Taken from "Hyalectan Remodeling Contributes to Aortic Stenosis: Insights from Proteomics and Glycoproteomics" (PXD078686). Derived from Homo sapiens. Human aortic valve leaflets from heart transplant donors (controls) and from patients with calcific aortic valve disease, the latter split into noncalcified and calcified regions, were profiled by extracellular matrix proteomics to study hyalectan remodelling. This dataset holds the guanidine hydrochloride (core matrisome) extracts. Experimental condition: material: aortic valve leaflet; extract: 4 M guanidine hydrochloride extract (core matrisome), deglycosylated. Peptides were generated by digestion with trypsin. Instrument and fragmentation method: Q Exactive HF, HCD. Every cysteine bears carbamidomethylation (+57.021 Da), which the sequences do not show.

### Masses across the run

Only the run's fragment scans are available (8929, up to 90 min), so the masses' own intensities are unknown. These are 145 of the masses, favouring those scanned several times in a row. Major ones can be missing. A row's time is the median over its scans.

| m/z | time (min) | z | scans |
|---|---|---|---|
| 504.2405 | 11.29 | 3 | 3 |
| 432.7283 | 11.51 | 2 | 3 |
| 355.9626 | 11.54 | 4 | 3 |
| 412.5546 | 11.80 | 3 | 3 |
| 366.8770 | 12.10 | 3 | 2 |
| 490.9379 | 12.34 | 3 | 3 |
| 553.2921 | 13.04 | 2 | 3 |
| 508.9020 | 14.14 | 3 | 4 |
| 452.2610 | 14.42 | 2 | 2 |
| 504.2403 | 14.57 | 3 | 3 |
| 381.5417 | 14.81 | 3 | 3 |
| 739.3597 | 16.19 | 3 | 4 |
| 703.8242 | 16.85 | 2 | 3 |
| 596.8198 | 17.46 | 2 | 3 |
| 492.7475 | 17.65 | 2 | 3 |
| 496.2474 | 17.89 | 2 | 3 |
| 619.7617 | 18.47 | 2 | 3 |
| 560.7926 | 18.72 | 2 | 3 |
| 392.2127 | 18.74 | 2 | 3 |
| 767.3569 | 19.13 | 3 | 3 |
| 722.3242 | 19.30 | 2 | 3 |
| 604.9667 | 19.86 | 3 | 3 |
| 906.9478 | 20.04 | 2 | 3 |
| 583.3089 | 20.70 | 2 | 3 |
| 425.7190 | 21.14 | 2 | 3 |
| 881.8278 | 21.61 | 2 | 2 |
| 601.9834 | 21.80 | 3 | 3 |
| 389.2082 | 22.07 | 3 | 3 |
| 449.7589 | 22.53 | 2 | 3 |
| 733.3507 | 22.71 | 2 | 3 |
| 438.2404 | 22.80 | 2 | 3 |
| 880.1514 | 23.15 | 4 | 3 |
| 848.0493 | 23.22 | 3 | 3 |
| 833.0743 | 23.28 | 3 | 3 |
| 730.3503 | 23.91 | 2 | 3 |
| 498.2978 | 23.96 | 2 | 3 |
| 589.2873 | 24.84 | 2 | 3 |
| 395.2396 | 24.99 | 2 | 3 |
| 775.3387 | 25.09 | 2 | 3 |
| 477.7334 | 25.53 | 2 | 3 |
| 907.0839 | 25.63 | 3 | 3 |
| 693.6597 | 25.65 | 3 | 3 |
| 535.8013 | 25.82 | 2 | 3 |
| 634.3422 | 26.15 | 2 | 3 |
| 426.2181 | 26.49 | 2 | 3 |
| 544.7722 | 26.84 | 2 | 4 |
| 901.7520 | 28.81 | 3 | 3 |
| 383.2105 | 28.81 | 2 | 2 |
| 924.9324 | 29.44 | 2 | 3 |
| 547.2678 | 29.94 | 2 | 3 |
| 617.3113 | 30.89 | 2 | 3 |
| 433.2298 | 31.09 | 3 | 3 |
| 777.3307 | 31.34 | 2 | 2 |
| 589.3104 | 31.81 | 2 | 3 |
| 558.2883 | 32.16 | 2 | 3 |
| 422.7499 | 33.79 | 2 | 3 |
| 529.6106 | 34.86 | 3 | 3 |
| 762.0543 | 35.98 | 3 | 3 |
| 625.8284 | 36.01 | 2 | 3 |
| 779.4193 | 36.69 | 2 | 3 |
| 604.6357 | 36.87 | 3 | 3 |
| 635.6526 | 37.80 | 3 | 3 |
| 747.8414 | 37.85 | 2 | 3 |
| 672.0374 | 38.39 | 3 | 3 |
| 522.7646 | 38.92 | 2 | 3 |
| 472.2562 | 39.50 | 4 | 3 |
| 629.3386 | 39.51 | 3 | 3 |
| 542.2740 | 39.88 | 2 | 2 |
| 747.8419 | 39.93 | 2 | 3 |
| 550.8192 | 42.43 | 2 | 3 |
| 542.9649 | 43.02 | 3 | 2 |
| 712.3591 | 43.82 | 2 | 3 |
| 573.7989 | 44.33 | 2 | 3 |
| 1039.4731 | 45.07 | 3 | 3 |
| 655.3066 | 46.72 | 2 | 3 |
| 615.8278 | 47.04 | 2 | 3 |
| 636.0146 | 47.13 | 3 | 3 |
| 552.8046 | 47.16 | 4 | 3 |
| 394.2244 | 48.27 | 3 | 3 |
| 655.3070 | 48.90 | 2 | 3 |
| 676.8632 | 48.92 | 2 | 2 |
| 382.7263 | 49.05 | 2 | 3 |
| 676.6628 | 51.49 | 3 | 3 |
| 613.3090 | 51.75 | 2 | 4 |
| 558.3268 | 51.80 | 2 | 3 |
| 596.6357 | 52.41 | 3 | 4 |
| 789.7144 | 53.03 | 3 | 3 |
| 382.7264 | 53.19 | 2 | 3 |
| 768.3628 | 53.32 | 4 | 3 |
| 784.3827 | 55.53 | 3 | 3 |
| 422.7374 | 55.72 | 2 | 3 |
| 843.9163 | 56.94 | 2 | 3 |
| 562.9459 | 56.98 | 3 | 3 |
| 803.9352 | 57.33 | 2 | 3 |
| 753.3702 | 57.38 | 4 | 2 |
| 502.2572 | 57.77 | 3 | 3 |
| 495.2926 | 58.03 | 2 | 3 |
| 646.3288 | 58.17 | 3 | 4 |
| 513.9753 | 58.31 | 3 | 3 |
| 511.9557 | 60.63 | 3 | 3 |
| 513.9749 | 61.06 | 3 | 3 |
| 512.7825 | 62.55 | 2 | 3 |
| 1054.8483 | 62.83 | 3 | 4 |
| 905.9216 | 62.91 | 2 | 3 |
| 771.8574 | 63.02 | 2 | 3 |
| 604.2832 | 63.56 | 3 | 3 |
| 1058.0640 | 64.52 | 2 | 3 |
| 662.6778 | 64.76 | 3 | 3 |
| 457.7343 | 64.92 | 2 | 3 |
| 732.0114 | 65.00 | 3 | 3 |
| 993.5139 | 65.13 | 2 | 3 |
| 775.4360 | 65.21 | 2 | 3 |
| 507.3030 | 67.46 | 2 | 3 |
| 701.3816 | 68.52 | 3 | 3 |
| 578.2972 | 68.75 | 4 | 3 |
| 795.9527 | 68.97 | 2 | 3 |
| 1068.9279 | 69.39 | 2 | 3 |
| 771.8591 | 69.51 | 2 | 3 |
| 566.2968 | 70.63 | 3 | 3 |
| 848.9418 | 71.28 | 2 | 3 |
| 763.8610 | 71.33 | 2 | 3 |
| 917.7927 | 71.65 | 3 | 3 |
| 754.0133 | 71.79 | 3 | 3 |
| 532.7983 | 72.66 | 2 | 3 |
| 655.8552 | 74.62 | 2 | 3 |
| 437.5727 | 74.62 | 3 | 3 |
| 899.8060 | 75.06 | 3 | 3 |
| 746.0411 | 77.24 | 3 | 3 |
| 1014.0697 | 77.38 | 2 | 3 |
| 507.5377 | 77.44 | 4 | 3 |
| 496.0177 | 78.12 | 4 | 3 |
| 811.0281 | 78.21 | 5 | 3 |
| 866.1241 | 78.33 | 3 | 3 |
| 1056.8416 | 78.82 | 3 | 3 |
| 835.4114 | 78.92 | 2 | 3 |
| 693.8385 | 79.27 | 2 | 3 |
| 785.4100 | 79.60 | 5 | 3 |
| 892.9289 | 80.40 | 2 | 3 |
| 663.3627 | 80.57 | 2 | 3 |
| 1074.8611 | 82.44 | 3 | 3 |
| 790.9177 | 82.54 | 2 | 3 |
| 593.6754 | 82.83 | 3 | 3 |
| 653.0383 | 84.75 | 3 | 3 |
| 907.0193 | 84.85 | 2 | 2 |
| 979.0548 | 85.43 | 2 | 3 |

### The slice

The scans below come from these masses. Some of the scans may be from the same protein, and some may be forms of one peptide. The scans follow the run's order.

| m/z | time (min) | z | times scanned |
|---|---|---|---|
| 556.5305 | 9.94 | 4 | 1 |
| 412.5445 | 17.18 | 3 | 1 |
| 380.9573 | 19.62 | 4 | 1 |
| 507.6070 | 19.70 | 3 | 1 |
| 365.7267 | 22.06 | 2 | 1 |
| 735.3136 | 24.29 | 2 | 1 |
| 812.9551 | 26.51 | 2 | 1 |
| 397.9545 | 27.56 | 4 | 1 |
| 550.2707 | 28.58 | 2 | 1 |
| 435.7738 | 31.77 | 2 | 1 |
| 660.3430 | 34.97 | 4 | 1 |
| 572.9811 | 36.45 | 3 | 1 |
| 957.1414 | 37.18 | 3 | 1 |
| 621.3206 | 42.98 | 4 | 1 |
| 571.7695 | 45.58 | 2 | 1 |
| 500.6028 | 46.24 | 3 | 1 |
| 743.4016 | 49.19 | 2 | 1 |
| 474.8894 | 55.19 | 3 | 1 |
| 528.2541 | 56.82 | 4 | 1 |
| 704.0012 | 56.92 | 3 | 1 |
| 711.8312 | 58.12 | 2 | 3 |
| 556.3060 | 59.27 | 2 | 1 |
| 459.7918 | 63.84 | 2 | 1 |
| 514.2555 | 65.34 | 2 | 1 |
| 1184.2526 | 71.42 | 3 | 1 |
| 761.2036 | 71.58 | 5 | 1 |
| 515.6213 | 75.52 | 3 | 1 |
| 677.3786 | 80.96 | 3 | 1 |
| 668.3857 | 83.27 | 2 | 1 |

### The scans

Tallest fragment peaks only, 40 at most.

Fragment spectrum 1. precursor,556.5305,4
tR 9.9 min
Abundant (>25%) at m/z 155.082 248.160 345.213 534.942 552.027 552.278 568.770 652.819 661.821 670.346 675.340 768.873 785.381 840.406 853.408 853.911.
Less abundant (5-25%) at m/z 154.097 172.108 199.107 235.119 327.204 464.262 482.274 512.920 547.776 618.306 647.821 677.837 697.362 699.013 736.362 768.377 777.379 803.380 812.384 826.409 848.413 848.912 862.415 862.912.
Assignments:
172.108 → a2
248.160 → y2
327.204 → y3-H2O
345.213 → y3
464.262 → y4-H2O
482.274 → y4
670.346 → y6
785.381 → y7
862.415 → b9-H2O
Match: QAPRPSGADRN[+0.9840]VSVDSTHPTK picked at isotope +2
Probability: 80%

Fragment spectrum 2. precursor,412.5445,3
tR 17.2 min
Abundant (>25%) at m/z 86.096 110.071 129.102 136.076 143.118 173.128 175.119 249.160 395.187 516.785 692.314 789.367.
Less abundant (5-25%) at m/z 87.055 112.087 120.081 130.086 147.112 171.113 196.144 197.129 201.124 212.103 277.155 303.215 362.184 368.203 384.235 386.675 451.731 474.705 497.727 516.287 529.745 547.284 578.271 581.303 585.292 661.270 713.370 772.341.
Assignments:
86.096 → Imm-L/I
87.055 → Imm-N
112.087 → Imm-R-NH3
129.102 → y1-H2O
130.086 → y1-NH3
136.076 → Imm-Y
143.118 → a2
147.112 → y1
171.113 → b2
212.103 → int PN
249.160 → int YL-CO
277.155 → int YL
303.215 → y2
386.675 → y6-NH3(2+)
395.187 → y6(2+)
451.731 → y7(2+)
578.271 → y4
692.314 → y5
772.341 → y6-NH3
789.367 → y6
Match: AVYLPNCDRK
Probability: 99%

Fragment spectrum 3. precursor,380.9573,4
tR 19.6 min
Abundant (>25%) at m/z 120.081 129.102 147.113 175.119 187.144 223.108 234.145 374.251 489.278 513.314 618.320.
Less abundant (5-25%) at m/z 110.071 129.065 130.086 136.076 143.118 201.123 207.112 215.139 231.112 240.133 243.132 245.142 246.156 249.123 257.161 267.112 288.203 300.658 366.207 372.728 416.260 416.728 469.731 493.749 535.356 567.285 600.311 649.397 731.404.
Assignments:
120.081 → Imm-F
175.119 → y1
187.144 → int TL-CO
215.139 → int TL
243.132 → int LE
245.142 → y4(2+)
246.156 → y2
300.658 → y5-H2O(2+)
366.207 → y6(2+)
374.251 → y3
416.728 → y7(2+)
489.278 → y4
493.749 → y9-NH3(2+)
567.285 → y10-NH3(2+)
600.311 → y5-H2O
618.320 → y5
731.404 → y6
Match: LKEFGNTLEDKAR
Probability: 99%

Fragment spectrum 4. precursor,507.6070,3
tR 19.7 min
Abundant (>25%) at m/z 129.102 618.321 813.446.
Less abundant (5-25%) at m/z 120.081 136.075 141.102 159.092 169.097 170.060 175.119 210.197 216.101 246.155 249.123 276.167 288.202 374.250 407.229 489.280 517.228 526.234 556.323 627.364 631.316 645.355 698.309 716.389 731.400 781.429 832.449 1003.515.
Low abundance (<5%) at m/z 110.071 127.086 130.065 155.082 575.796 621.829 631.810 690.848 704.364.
Same neutral mass as scan 3, at another charge and at about the same time. Recurring here: that scan's y1, y2, y3, y4, y5 and y6.
Assignments:
120.081 → Imm-F
175.119 → y1
246.155 → y2
374.250 → y3
489.280 → y4
575.796 → y10(2+)
618.321 → y5
631.316 → y11-H2O(2+)
631.810 → y11-NH3(2+)
704.364 → y12(2+)
731.400 → y6
832.449 → y7
1003.515 → y9
Match: LKEFGNTLEDKAR
Probability: 99%

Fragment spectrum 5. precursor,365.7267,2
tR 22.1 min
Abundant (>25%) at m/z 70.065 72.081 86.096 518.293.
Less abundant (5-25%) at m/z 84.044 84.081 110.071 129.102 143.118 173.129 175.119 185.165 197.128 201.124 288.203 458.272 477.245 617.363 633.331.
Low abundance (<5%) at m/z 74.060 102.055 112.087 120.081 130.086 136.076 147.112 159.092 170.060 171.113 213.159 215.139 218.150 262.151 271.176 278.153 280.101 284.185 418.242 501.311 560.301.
Assignments:
74.060 → a1
84.081 → Imm-K-NH3
86.096 → Imm-L/I
129.102 → y1-H2O
130.086 → y1-NH3
147.112 → y1
197.128 → b2-H2O
201.124 → y2-NH3
215.139 → b2
218.150 → y2
Match: TLNAIAK
Probability: 40%

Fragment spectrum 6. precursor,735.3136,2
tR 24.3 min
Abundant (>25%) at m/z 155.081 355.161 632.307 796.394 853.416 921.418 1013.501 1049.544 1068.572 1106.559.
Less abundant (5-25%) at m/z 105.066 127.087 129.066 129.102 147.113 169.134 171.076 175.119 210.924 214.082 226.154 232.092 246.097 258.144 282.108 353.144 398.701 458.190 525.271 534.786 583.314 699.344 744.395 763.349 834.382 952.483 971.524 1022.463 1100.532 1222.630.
Assignments:
129.066 → b2
129.102 → y1-H2O
147.113 → y1
355.161 → int PEQ
632.307 → y5
763.349 → y6
834.382 → y7
921.418 → y8
1022.463 → y9
Match: GAN[+0.9840]DSTSAMPEQMK picked at isotope +2
Probability: 85%

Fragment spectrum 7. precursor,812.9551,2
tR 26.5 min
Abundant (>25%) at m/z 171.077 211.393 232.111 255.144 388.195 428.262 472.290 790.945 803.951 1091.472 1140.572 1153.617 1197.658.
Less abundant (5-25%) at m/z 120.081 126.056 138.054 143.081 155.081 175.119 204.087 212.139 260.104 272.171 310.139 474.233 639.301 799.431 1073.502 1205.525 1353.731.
Assignments:
175.119 → y1
255.144 → y2-NH3
272.171 → y2
428.262 → b4
472.290 → y4
799.431 → y7
803.951 → p-H2O(2+)
1153.617 → b11
1197.658 → y11
1353.731 → b13
Match: ISARPTTVTPETVPR
Probability: 90%

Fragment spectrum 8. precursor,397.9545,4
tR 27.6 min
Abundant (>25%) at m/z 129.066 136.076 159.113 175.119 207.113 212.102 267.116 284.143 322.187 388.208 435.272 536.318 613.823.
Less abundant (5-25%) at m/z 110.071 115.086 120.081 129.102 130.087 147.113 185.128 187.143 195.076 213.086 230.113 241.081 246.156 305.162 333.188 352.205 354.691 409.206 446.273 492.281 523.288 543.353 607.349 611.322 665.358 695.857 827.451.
Assignments:
110.071 → Imm-H
120.081 → Imm-F
129.066 → b2
136.076 → Imm-Y
175.119 → y1
246.156 → y2
333.188 → y3
446.273 → y4
492.281 → y8(2+)
613.823 → y11(2+)
827.451 → y7
Match: GAAYGADRPFHLSAR
Probability: 99%

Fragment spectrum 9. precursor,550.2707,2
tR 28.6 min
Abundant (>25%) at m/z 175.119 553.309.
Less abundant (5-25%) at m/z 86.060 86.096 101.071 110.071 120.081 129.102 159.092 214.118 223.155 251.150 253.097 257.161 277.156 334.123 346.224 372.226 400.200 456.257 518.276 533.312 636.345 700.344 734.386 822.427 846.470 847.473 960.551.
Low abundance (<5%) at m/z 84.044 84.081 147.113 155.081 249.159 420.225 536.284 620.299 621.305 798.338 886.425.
Assignments:
159.092 → Imm-W
175.119 → y1
214.118 → b2
277.156 → y5(2+)
334.123 → int WM[+15.9949]
400.200 → b3
456.257 → y4
518.276 → p-CH4SO(2+)
536.284 → y5-NH3
553.309 → y5
636.345 → y6-CH4SO
700.344 → y6
822.427 → y7-CH4SO
886.425 → y7
Match: VNWM[+15.9949]PPPSR
Probability: 99%

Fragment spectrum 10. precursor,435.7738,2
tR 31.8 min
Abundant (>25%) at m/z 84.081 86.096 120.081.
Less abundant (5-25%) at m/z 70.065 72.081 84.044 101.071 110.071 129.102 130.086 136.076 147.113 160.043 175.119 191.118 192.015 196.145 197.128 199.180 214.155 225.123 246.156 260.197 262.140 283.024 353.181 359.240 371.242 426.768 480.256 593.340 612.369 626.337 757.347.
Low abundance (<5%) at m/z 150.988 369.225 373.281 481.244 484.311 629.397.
Assignments:
84.044 → Imm-Q-NH3
84.081 → Imm-K-NH3
86.096 → Imm-L/I
101.071 → a1
129.102 → y1-H2O
130.086 → y1-NH3
147.113 → y1
214.155 → a2
225.123 → b2-NH3
260.197 → y2
353.181 → b3-NH3
373.281 → y3
426.768 → p-H2O(2+)
480.256 → b4-H2O
481.244 → b4-NH3
484.311 → y4-NH3
593.340 → b5-H2O
612.369 → y5-NH3
629.397 → y5
Match: QLQQLLK
Probability: 98%

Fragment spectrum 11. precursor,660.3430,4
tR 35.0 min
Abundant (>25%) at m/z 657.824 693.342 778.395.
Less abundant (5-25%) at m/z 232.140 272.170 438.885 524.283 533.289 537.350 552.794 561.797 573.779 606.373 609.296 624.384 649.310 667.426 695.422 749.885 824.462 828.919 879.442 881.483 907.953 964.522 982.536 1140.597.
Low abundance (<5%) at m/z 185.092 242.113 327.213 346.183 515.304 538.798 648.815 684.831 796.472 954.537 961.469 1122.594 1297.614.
Assignments:
272.170 → y2
327.213 → b3
438.885 → y12(3+)
515.304 → y4
533.289 → b11-H2O(2+)
537.350 → b5
561.797 → b12-H2O(2+)
573.779 → y10(2+)
606.373 → b6-H2O
609.296 → y11(2+)
624.384 → b6
648.815 → y12-H2O(2+)
649.310 → y12-NH3(2+)
657.824 → y12(2+)
667.426 → a7
684.831 → y13-NH3(2+)
693.342 → y13(2+)
695.422 → b7
749.885 → y14(2+)
778.395 → y15(2+)
796.472 → a8
824.462 → b8
828.919 → y16(2+)
879.442 → y17(2+)
881.483 → b9
907.953 → y18(2+)
954.537 → a10
961.469 → y8
964.522 → b10-H2O
982.536 → b10
1122.594 → b12-H2O
1140.597 → b12
1297.614 → y12-NH3
Match: RLGPLSAEGTTGLAPAGQTSEESRPR
Probability: 99%

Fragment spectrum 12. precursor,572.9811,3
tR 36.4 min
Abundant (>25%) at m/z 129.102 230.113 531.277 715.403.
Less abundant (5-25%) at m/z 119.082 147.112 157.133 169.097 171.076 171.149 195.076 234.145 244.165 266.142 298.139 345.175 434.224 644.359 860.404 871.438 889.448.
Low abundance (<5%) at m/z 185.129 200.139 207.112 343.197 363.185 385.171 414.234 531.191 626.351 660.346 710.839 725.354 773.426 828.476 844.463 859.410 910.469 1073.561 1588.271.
Assignments:
129.102 → y1-H2O
147.112 → y1
157.133 → int LA-CO
169.097 → int PA
185.129 → int LA
200.139 → int AK
230.113 → b2
234.145 → y2
266.142 → y5(2+)
298.139 → int PAE
343.197 → b3
345.175 → y3-H2O
363.185 → y3
385.171 → int PAES
414.234 → b4
434.224 → y4
531.277 → y5
626.351 → y6-H2O
644.359 → y6
715.403 → y7
828.476 → y8
Match: TQLAKN[+0.9840]ETLALPAESK picked at isotope +2
Probability: 85%

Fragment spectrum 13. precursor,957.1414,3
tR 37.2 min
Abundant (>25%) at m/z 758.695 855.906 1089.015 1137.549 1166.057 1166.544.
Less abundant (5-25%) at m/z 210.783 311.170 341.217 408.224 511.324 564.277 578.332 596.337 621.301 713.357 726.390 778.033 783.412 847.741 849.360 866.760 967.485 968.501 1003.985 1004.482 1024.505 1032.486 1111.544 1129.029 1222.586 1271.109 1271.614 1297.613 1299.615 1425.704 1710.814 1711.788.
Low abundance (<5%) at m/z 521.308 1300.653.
Assignments: nothing assigned
Match: none found

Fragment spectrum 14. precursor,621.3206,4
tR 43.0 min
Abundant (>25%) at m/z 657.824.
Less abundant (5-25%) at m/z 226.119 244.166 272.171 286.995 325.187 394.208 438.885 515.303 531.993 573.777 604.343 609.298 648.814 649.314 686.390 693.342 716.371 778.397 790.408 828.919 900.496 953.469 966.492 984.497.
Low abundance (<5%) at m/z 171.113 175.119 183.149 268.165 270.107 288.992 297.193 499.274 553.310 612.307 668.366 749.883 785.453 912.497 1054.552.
Relative to scan 11, the neutral mass is about 156.09 Da lighter. Recurring here: scan 11's y10(2+), y11(2+), y12(2+), y12(3+), y13(2+), y14(2+), y15(2+) and y16(2+). Moved by the same mass: that scan's b8 to 668.366 (b7 here), b12 to 984.497 (b11 here).
Assignments:
171.113 → b2
175.119 → y1
226.119 → int PAG
268.165 → b3
272.171 → y2
438.885 → y12(3+)
515.303 → y4
573.777 → y10(2+)
609.298 → y11(2+)
648.814 → y12-H2O(2+)
649.314 → y12-NH3(2+)
657.824 → y12(2+)
668.366 → b7
693.342 → y13(2+)
749.883 → y14(2+)
778.397 → y15(2+)
828.919 → y16(2+)
966.492 → b11-H2O
984.497 → b11
Match: LGPLSAEGTTGLAPAGQTSEESRPR
Probability: 99%

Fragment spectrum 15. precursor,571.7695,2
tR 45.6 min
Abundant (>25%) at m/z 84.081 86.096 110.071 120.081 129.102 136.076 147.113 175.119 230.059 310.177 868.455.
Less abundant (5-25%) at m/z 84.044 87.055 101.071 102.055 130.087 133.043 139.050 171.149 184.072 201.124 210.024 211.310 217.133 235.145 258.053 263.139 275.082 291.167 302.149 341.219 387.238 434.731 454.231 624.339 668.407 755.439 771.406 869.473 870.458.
Assignments:
84.081 → Imm-K-NH3
86.096 → Imm-L/I
87.055 → Imm-N
120.081 → Imm-F
129.102 → y1-H2O
130.087 → y1-NH3
133.043 → a1
136.076 → Imm-Y
147.113 → y1
258.053 → b2-NH3
275.082 → b2
291.167 → y3
302.149 → int PFG
434.731 → y8(2+)
454.231 → y4
624.339 → y6
771.406 → y7
868.455 → y8
Match: CNPFGIYGSK
Probability: 99%

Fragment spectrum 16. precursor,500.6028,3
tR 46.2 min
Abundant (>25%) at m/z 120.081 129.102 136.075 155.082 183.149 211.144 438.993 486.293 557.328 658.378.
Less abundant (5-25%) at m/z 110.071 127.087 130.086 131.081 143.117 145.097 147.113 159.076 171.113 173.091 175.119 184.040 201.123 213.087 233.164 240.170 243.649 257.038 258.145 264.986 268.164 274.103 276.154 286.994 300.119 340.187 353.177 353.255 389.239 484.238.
Assignments:
129.102 → y1-H2O
130.086 → y1-NH3
143.117 → a2
147.113 → y1
171.113 → b2
240.170 → a3
243.649 → y4(2+)
258.145 → y2-H2O
268.164 → b3
274.103 → int SAD
276.154 → y2
340.187 → int PLE
389.239 → y3
484.238 → int PISAD
486.293 → y4
557.328 → y5
658.378 → y6
Match: LGPISADSTTAPLEK
Probability: 99%

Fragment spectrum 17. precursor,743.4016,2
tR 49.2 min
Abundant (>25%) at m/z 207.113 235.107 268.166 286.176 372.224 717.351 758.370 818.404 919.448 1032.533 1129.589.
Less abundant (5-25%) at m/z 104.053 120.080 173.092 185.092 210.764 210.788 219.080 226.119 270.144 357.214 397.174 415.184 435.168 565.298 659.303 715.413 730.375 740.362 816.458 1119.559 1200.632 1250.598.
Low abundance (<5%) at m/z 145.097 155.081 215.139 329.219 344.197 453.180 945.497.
Assignments:
120.080 → Imm-F
145.097 → a2
155.081 → b2-H2O
173.092 → b2
185.092 → int PS
215.139 → int TL
226.119 → int PQ
268.166 → b3-H2O
286.176 → b3
329.219 → a4
344.197 → int PFV
357.214 → b4
372.224 → y3
415.184 → int PSET
565.298 → y10(2+)
659.303 → int PSETPF
715.413 → y6
816.458 → y7
945.497 → y8
1032.533 → y9
1129.589 → y10
1200.632 → y11
Match: ATLAPSETPFVPQK
Probability: 99%
Looks chimeric with: SFMSLTTPTQSER (2+, m/z 742.86): b2 235.107, b4 453.180, y6 717.351, y7 818.404, y8 919.448, y10 1119.559, y11 1250.598

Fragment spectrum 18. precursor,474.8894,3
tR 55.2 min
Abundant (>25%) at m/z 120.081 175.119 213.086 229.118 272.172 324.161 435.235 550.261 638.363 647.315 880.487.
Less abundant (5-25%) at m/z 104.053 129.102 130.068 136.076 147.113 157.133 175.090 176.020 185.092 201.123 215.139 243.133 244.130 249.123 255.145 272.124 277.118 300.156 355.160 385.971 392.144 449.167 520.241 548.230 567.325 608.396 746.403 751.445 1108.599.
Assignments:
120.081 → Imm-F
136.076 → Imm-Y
175.119 → y1
185.092 → int DP-CO
201.123 → int LD-CO
213.086 → int DP
229.118 → int LD
249.123 → a2
255.145 → y2-NH3
272.124 → int DGV
272.172 → y2
277.118 → b2
324.161 → y5(2+)
392.144 → b3
435.235 → y3
449.167 → b4
520.241 → a5
548.230 → b5
550.261 → y4
647.315 → y5
Match: FEDGVLDPDYPR
Probability: 99%
Looks chimeric with: MALDIEIATYRK (3+, m/z 475.26): y1 147.113, y4 567.325, y5 638.363, y6 751.445, y7 880.487, y9 1108.599

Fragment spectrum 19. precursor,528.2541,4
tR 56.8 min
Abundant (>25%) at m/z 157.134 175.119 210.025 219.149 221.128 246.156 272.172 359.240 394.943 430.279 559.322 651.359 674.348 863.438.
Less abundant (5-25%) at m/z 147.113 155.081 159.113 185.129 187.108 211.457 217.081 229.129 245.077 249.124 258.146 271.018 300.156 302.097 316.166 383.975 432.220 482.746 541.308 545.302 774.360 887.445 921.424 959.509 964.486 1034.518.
Assignments:
175.119 → y1
229.129 → y2-NH3
246.156 → y2
302.097 → int DGE
359.240 → y3
430.279 → y4
541.308 → y5-H2O
559.322 → y5
674.348 → y6
774.360 → b6
887.445 → b7
1034.518 → b8
Match: HKEMTFIFTDGEDEALAR
Probability: 99%

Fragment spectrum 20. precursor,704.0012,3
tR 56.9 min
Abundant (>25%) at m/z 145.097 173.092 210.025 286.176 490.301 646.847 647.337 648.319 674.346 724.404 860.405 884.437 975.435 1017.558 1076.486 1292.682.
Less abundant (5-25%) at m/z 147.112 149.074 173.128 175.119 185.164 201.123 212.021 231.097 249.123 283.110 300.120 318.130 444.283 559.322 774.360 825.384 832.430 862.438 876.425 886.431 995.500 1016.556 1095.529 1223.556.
The same neutral mass as scan 19, at another charge and at about the same time. The peaks in common include scan 19's b6, y1, y5 and y6.
Assignments:
175.119 → y1
559.322 → y5
674.346 → y6
774.360 → b6
860.405 → y8
975.435 → y9
1076.486 → y10
1223.556 → y11
Match: HKEMTFIFTDGEDEALAR
Probability: 90%

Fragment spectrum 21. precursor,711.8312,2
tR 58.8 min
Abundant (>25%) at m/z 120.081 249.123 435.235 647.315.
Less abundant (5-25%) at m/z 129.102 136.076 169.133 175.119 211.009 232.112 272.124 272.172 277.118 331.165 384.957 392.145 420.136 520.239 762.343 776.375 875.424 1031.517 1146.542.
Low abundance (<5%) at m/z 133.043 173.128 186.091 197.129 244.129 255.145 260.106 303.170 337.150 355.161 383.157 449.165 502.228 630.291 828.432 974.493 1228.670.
Same neutral mass as scan 18, at another charge, but 4 min later. The peaks in common include that scan's b2, b3, b4, y1, y2, y3 and y5.
Assignments:
120.081 → Imm-F
136.076 → Imm-Y
175.119 → y1
249.123 → a2
255.145 → y2-NH3
272.124 → int DGV
272.172 → y2
277.118 → b2
392.145 → b3
435.235 → y3
449.165 → b4
630.291 → y5-NH3
647.315 → y5
762.343 → y6
875.424 → y7
974.493 → y8
1031.517 → y9
1146.542 → y10
Match: FEDGVLDPDYPR
Probability: 99%

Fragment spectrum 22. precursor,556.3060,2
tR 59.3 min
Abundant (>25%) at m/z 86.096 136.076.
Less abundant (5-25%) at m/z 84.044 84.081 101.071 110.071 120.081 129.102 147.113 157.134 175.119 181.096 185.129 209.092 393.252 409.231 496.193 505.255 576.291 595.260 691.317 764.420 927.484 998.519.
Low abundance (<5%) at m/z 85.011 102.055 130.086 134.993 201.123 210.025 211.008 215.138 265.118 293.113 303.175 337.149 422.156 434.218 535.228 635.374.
Assignments:
84.044 → Imm-E-H2O
84.081 → Imm-K-NH3
86.096 → Imm-L/I
102.055 → Imm-E
120.081 → Imm-F
129.102 → y1-H2O
130.086 → y1-NH3
136.076 → Imm-Y
147.113 → y1
157.134 → a2
185.129 → b2
265.118 → int YE-CO
293.113 → int YE
393.252 → y3
422.156 → int YEE
635.374 → y5
764.420 → y6
927.484 → y7
998.519 → y8
Match: IAYEEIFVK
Probability: 99%

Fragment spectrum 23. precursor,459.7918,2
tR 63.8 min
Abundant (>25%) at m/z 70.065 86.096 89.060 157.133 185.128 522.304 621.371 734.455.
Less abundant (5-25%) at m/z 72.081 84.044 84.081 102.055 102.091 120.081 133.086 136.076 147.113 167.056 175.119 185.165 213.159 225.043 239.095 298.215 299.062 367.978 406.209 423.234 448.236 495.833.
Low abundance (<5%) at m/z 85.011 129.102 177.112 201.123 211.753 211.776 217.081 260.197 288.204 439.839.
Assignments:
72.081 → Imm-V
86.096 → Imm-L/I
120.081 → Imm-F
157.133 → a2
175.119 → y1
185.128 → b2
185.165 → int LV-CO
213.159 → int LV
298.215 → b3
406.209 → y3-NH3
423.234 → y3
522.304 → y4
621.371 → y5
734.455 → y6
Match: ALLVVFTR
Probability: 99%

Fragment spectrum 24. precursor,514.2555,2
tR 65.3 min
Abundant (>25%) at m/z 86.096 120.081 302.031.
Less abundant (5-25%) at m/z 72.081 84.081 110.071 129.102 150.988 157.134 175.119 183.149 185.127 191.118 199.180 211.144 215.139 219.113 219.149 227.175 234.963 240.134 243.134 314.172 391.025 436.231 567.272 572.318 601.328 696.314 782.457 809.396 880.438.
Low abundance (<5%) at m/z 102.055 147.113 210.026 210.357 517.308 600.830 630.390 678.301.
Assignments:
86.096 → Imm-L/I
102.055 → Imm-E
120.081 → Imm-F
157.134 → int AL-CO
175.119 → y1
185.127 → int AL
191.118 → a2
215.139 → int LE-CO
219.113 → b2
243.134 → int LE
314.172 → int ALE
436.231 → y3
567.272 → y4
678.301 → y5-H2O
696.314 → y5
809.396 → y6
880.438 → y7
Match: FALEMFNR
Probability: 99%

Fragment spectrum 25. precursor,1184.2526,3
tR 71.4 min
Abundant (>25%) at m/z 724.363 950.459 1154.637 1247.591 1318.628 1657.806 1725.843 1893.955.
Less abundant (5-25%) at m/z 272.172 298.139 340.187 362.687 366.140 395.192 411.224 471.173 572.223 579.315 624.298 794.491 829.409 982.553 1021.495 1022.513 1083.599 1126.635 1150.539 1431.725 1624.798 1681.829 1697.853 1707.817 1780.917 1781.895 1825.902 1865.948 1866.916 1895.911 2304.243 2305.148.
Assignments:
272.172 → y2
298.139 → int APE
340.187 → int PEL
362.687 → y6(2+)
395.192 → int PAPE
411.224 → int APEL
471.173 → int PEED
572.223 → int PEEDT
579.315 → int PAPELA
624.298 → y11(2+)
724.363 → y6
794.491 → b8
829.409 → y15(2+)
950.459 → y8
982.553 → b10
1021.495 → y9
1083.599 → b11
1126.635 → a12
1150.539 → y10
1154.637 → b12
1247.591 → y11
1318.628 → y12
1431.725 → y13
1624.798 → b16
1657.806 → y15
1697.853 → a17
1725.843 → b17
1825.902 → y17
1865.948 → a19
1893.955 → b19
Match: RLGPVSALGMTAPEEDTPAPELAPEAPEPPEEPR
Probability: 90%

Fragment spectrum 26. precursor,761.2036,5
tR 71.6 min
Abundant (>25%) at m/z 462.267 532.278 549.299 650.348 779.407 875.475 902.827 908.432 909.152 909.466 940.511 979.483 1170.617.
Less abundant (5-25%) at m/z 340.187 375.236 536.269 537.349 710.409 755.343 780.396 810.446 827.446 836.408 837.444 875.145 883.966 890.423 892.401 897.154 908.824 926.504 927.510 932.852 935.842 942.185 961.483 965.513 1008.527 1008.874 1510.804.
Assignments:
340.187 → int PLE
375.236 → y3
462.267 → y4
532.278 → y5-NH3
537.349 → b5
549.299 → y5
650.348 → y6
710.409 → int PLEKEL
810.446 → b8
837.444 → b24(3+)
875.145 → b25(3+)
875.475 → b25(3+) 13C
883.966 → b17(2+)
890.423 → y8-H2O
908.432 → y8
908.824 → b26(3+)
909.152 → b26(3+) 13C
940.511 → b18(2+)
1008.527 → b29(3+)
1170.617 → b12
Match: RLGPISADSTTAPLEKELPPHLGELTVAEETSSSLR
Probability: 90%

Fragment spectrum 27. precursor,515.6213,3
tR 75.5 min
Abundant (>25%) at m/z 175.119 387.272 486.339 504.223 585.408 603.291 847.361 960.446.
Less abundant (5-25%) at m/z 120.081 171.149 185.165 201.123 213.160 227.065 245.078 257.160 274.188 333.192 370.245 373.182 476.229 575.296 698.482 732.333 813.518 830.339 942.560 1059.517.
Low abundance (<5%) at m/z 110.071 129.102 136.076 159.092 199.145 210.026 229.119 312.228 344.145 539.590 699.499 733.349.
Assignments:
171.149 → int VV-CO
175.119 → y1
185.165 → int LV-CO
199.145 → int VV
201.123 → int VE-CO
213.160 → int LV
227.065 → int ED-H2O
229.119 → int VE
245.078 → int ED
257.160 → y2-NH3
274.188 → y2
312.228 → int LVV
344.145 → int VED
370.245 → y3-NH3
373.182 → b3
387.272 → y3
476.229 → a4
486.339 → y4
504.223 → b4
575.296 → a5
585.408 → y5
603.291 → b5
732.333 → b6
813.518 → y7
830.339 → b7-NH3
847.361 → b7
942.560 → y8
960.446 → b8
1059.517 → b9
Match: RDTMVEDLVVLVR
Probability: 99%

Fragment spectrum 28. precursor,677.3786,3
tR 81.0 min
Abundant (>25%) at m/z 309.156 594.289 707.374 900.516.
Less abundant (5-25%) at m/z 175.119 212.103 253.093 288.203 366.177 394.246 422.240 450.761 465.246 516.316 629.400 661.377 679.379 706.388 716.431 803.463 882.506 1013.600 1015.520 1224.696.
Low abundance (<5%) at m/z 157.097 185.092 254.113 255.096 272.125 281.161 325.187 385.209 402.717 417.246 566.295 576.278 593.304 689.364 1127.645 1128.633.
Assignments: nothing assigned
Match: not identified

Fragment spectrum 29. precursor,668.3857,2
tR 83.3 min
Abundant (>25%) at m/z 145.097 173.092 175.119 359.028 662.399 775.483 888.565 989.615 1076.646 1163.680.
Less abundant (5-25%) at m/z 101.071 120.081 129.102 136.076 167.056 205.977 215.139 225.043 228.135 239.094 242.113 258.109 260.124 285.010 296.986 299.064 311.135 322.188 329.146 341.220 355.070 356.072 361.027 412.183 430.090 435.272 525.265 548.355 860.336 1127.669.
Assignments:
120.081 → Imm-F
145.097 → a2
173.092 → b2
175.119 → y1
215.139 → int TL
228.135 → int LN
242.113 → b3-H2O
260.124 → b3
322.188 → y2
329.146 → b4-H2O
341.220 → int LLN
435.272 → y3
548.355 → y4
662.399 → y5
775.483 → y6
888.565 → y7
989.615 → y8
1076.646 → y9
1163.680 → y10
Match: TASSTLLNILFR
Probability: 99%

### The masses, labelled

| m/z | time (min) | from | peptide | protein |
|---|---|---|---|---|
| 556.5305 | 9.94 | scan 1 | QAPRPSGADRN[+0.9840]VSVDSTHPTK picked at isotope +2 (uncertain) | ABI3BP, if the peptide is right |
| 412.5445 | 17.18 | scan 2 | AVYLPNCDRK | IGFBP5 |
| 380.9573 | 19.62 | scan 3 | LKEFGNTLEDKAR | APOC1 |
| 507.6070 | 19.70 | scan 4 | LKEFGNTLEDKAR | APOC1 |
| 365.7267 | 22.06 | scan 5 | TLNAIAK (only a guess) | - |
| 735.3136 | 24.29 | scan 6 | GAN[+0.9840]DSTSAMPEQMK picked at isotope +2 | PRSS23 |
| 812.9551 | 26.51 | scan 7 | ISARPTTVTPETVPR | ABI3BP |
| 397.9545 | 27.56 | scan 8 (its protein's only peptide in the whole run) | GAAYGADRPFHLSAR | CHST7 (rests on one peptide) |
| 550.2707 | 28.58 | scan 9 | VNWM[+15.9949]PPPSR | TNXB (or a close relative) |
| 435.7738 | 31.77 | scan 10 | QLQQLLK | FBLN7 (or a close relative) |
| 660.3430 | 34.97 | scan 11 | RLGPLSAEGTTGLAPAGQTSEESRPR | TNXB (or a close relative) |
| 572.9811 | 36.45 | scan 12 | TQLAKN[+0.9840]ETLALPAESK picked at isotope +2 | ABI3BP |
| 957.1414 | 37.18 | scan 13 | unlabelled | - |
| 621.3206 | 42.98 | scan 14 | LGPLSAEGTTGLAPAGQTSEESRPR | TNXB (or a close relative) |
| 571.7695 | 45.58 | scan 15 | CNPFGIYGSK | CRLF1 |
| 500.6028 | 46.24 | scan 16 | LGPISADSTTAPLEK | TNXB |
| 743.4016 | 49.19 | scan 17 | ATLAPSETPFVPQK | ABI3BP |
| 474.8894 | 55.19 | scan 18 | FEDGVLDPDYPR | VTN |
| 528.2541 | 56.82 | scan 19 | HKEMTFIFTDGEDEALAR | LFNG |
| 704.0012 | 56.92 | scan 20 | HKEMTFIFTDGEDEALAR | LFNG |
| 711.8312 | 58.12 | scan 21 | FEDGVLDPDYPR | VTN |
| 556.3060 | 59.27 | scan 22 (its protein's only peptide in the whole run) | IAYEEIFVK | TFPI (rests on one peptide) |
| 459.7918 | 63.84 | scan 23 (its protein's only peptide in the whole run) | ALLVVFTR | GDF6 (rests on one peptide) |
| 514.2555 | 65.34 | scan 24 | FALEMFNR | CTSF |
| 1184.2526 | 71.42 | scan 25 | RLGPVSALGMTAPEEDTPAPELAPEAPEPPEEPR | TNXB |
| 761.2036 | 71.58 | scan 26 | RLGPISADSTTAPLEKELPPHLGELTVAEETSSSLR | TNXB |
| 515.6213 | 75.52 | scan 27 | RDTMVEDLVVLVR | C8B |
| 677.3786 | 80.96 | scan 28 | unlabelled | - |
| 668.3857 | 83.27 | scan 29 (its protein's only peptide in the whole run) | TASSTLLNILFR | GAL3ST1 (rests on one peptide) |

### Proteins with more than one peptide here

- Scans 7, 12 and 17: 3 peptides of Target of Nesh-SH3 (ABI3BP, Q7Z7G0). These scans cover residues 301-316, 323-337 and 424-437 of its 1068 residues. Scan 1 may belong here too.
- Scans 9, 11, 14, 16, 25 and 26: 6 peptides of Tenascin-X (TNXB, P22105). These scans cover residues 3431-3466, 3525-3558, 3632-3657 and 3774-3782 of its 4244 residues. 3 of the peptides could also come from a close relative.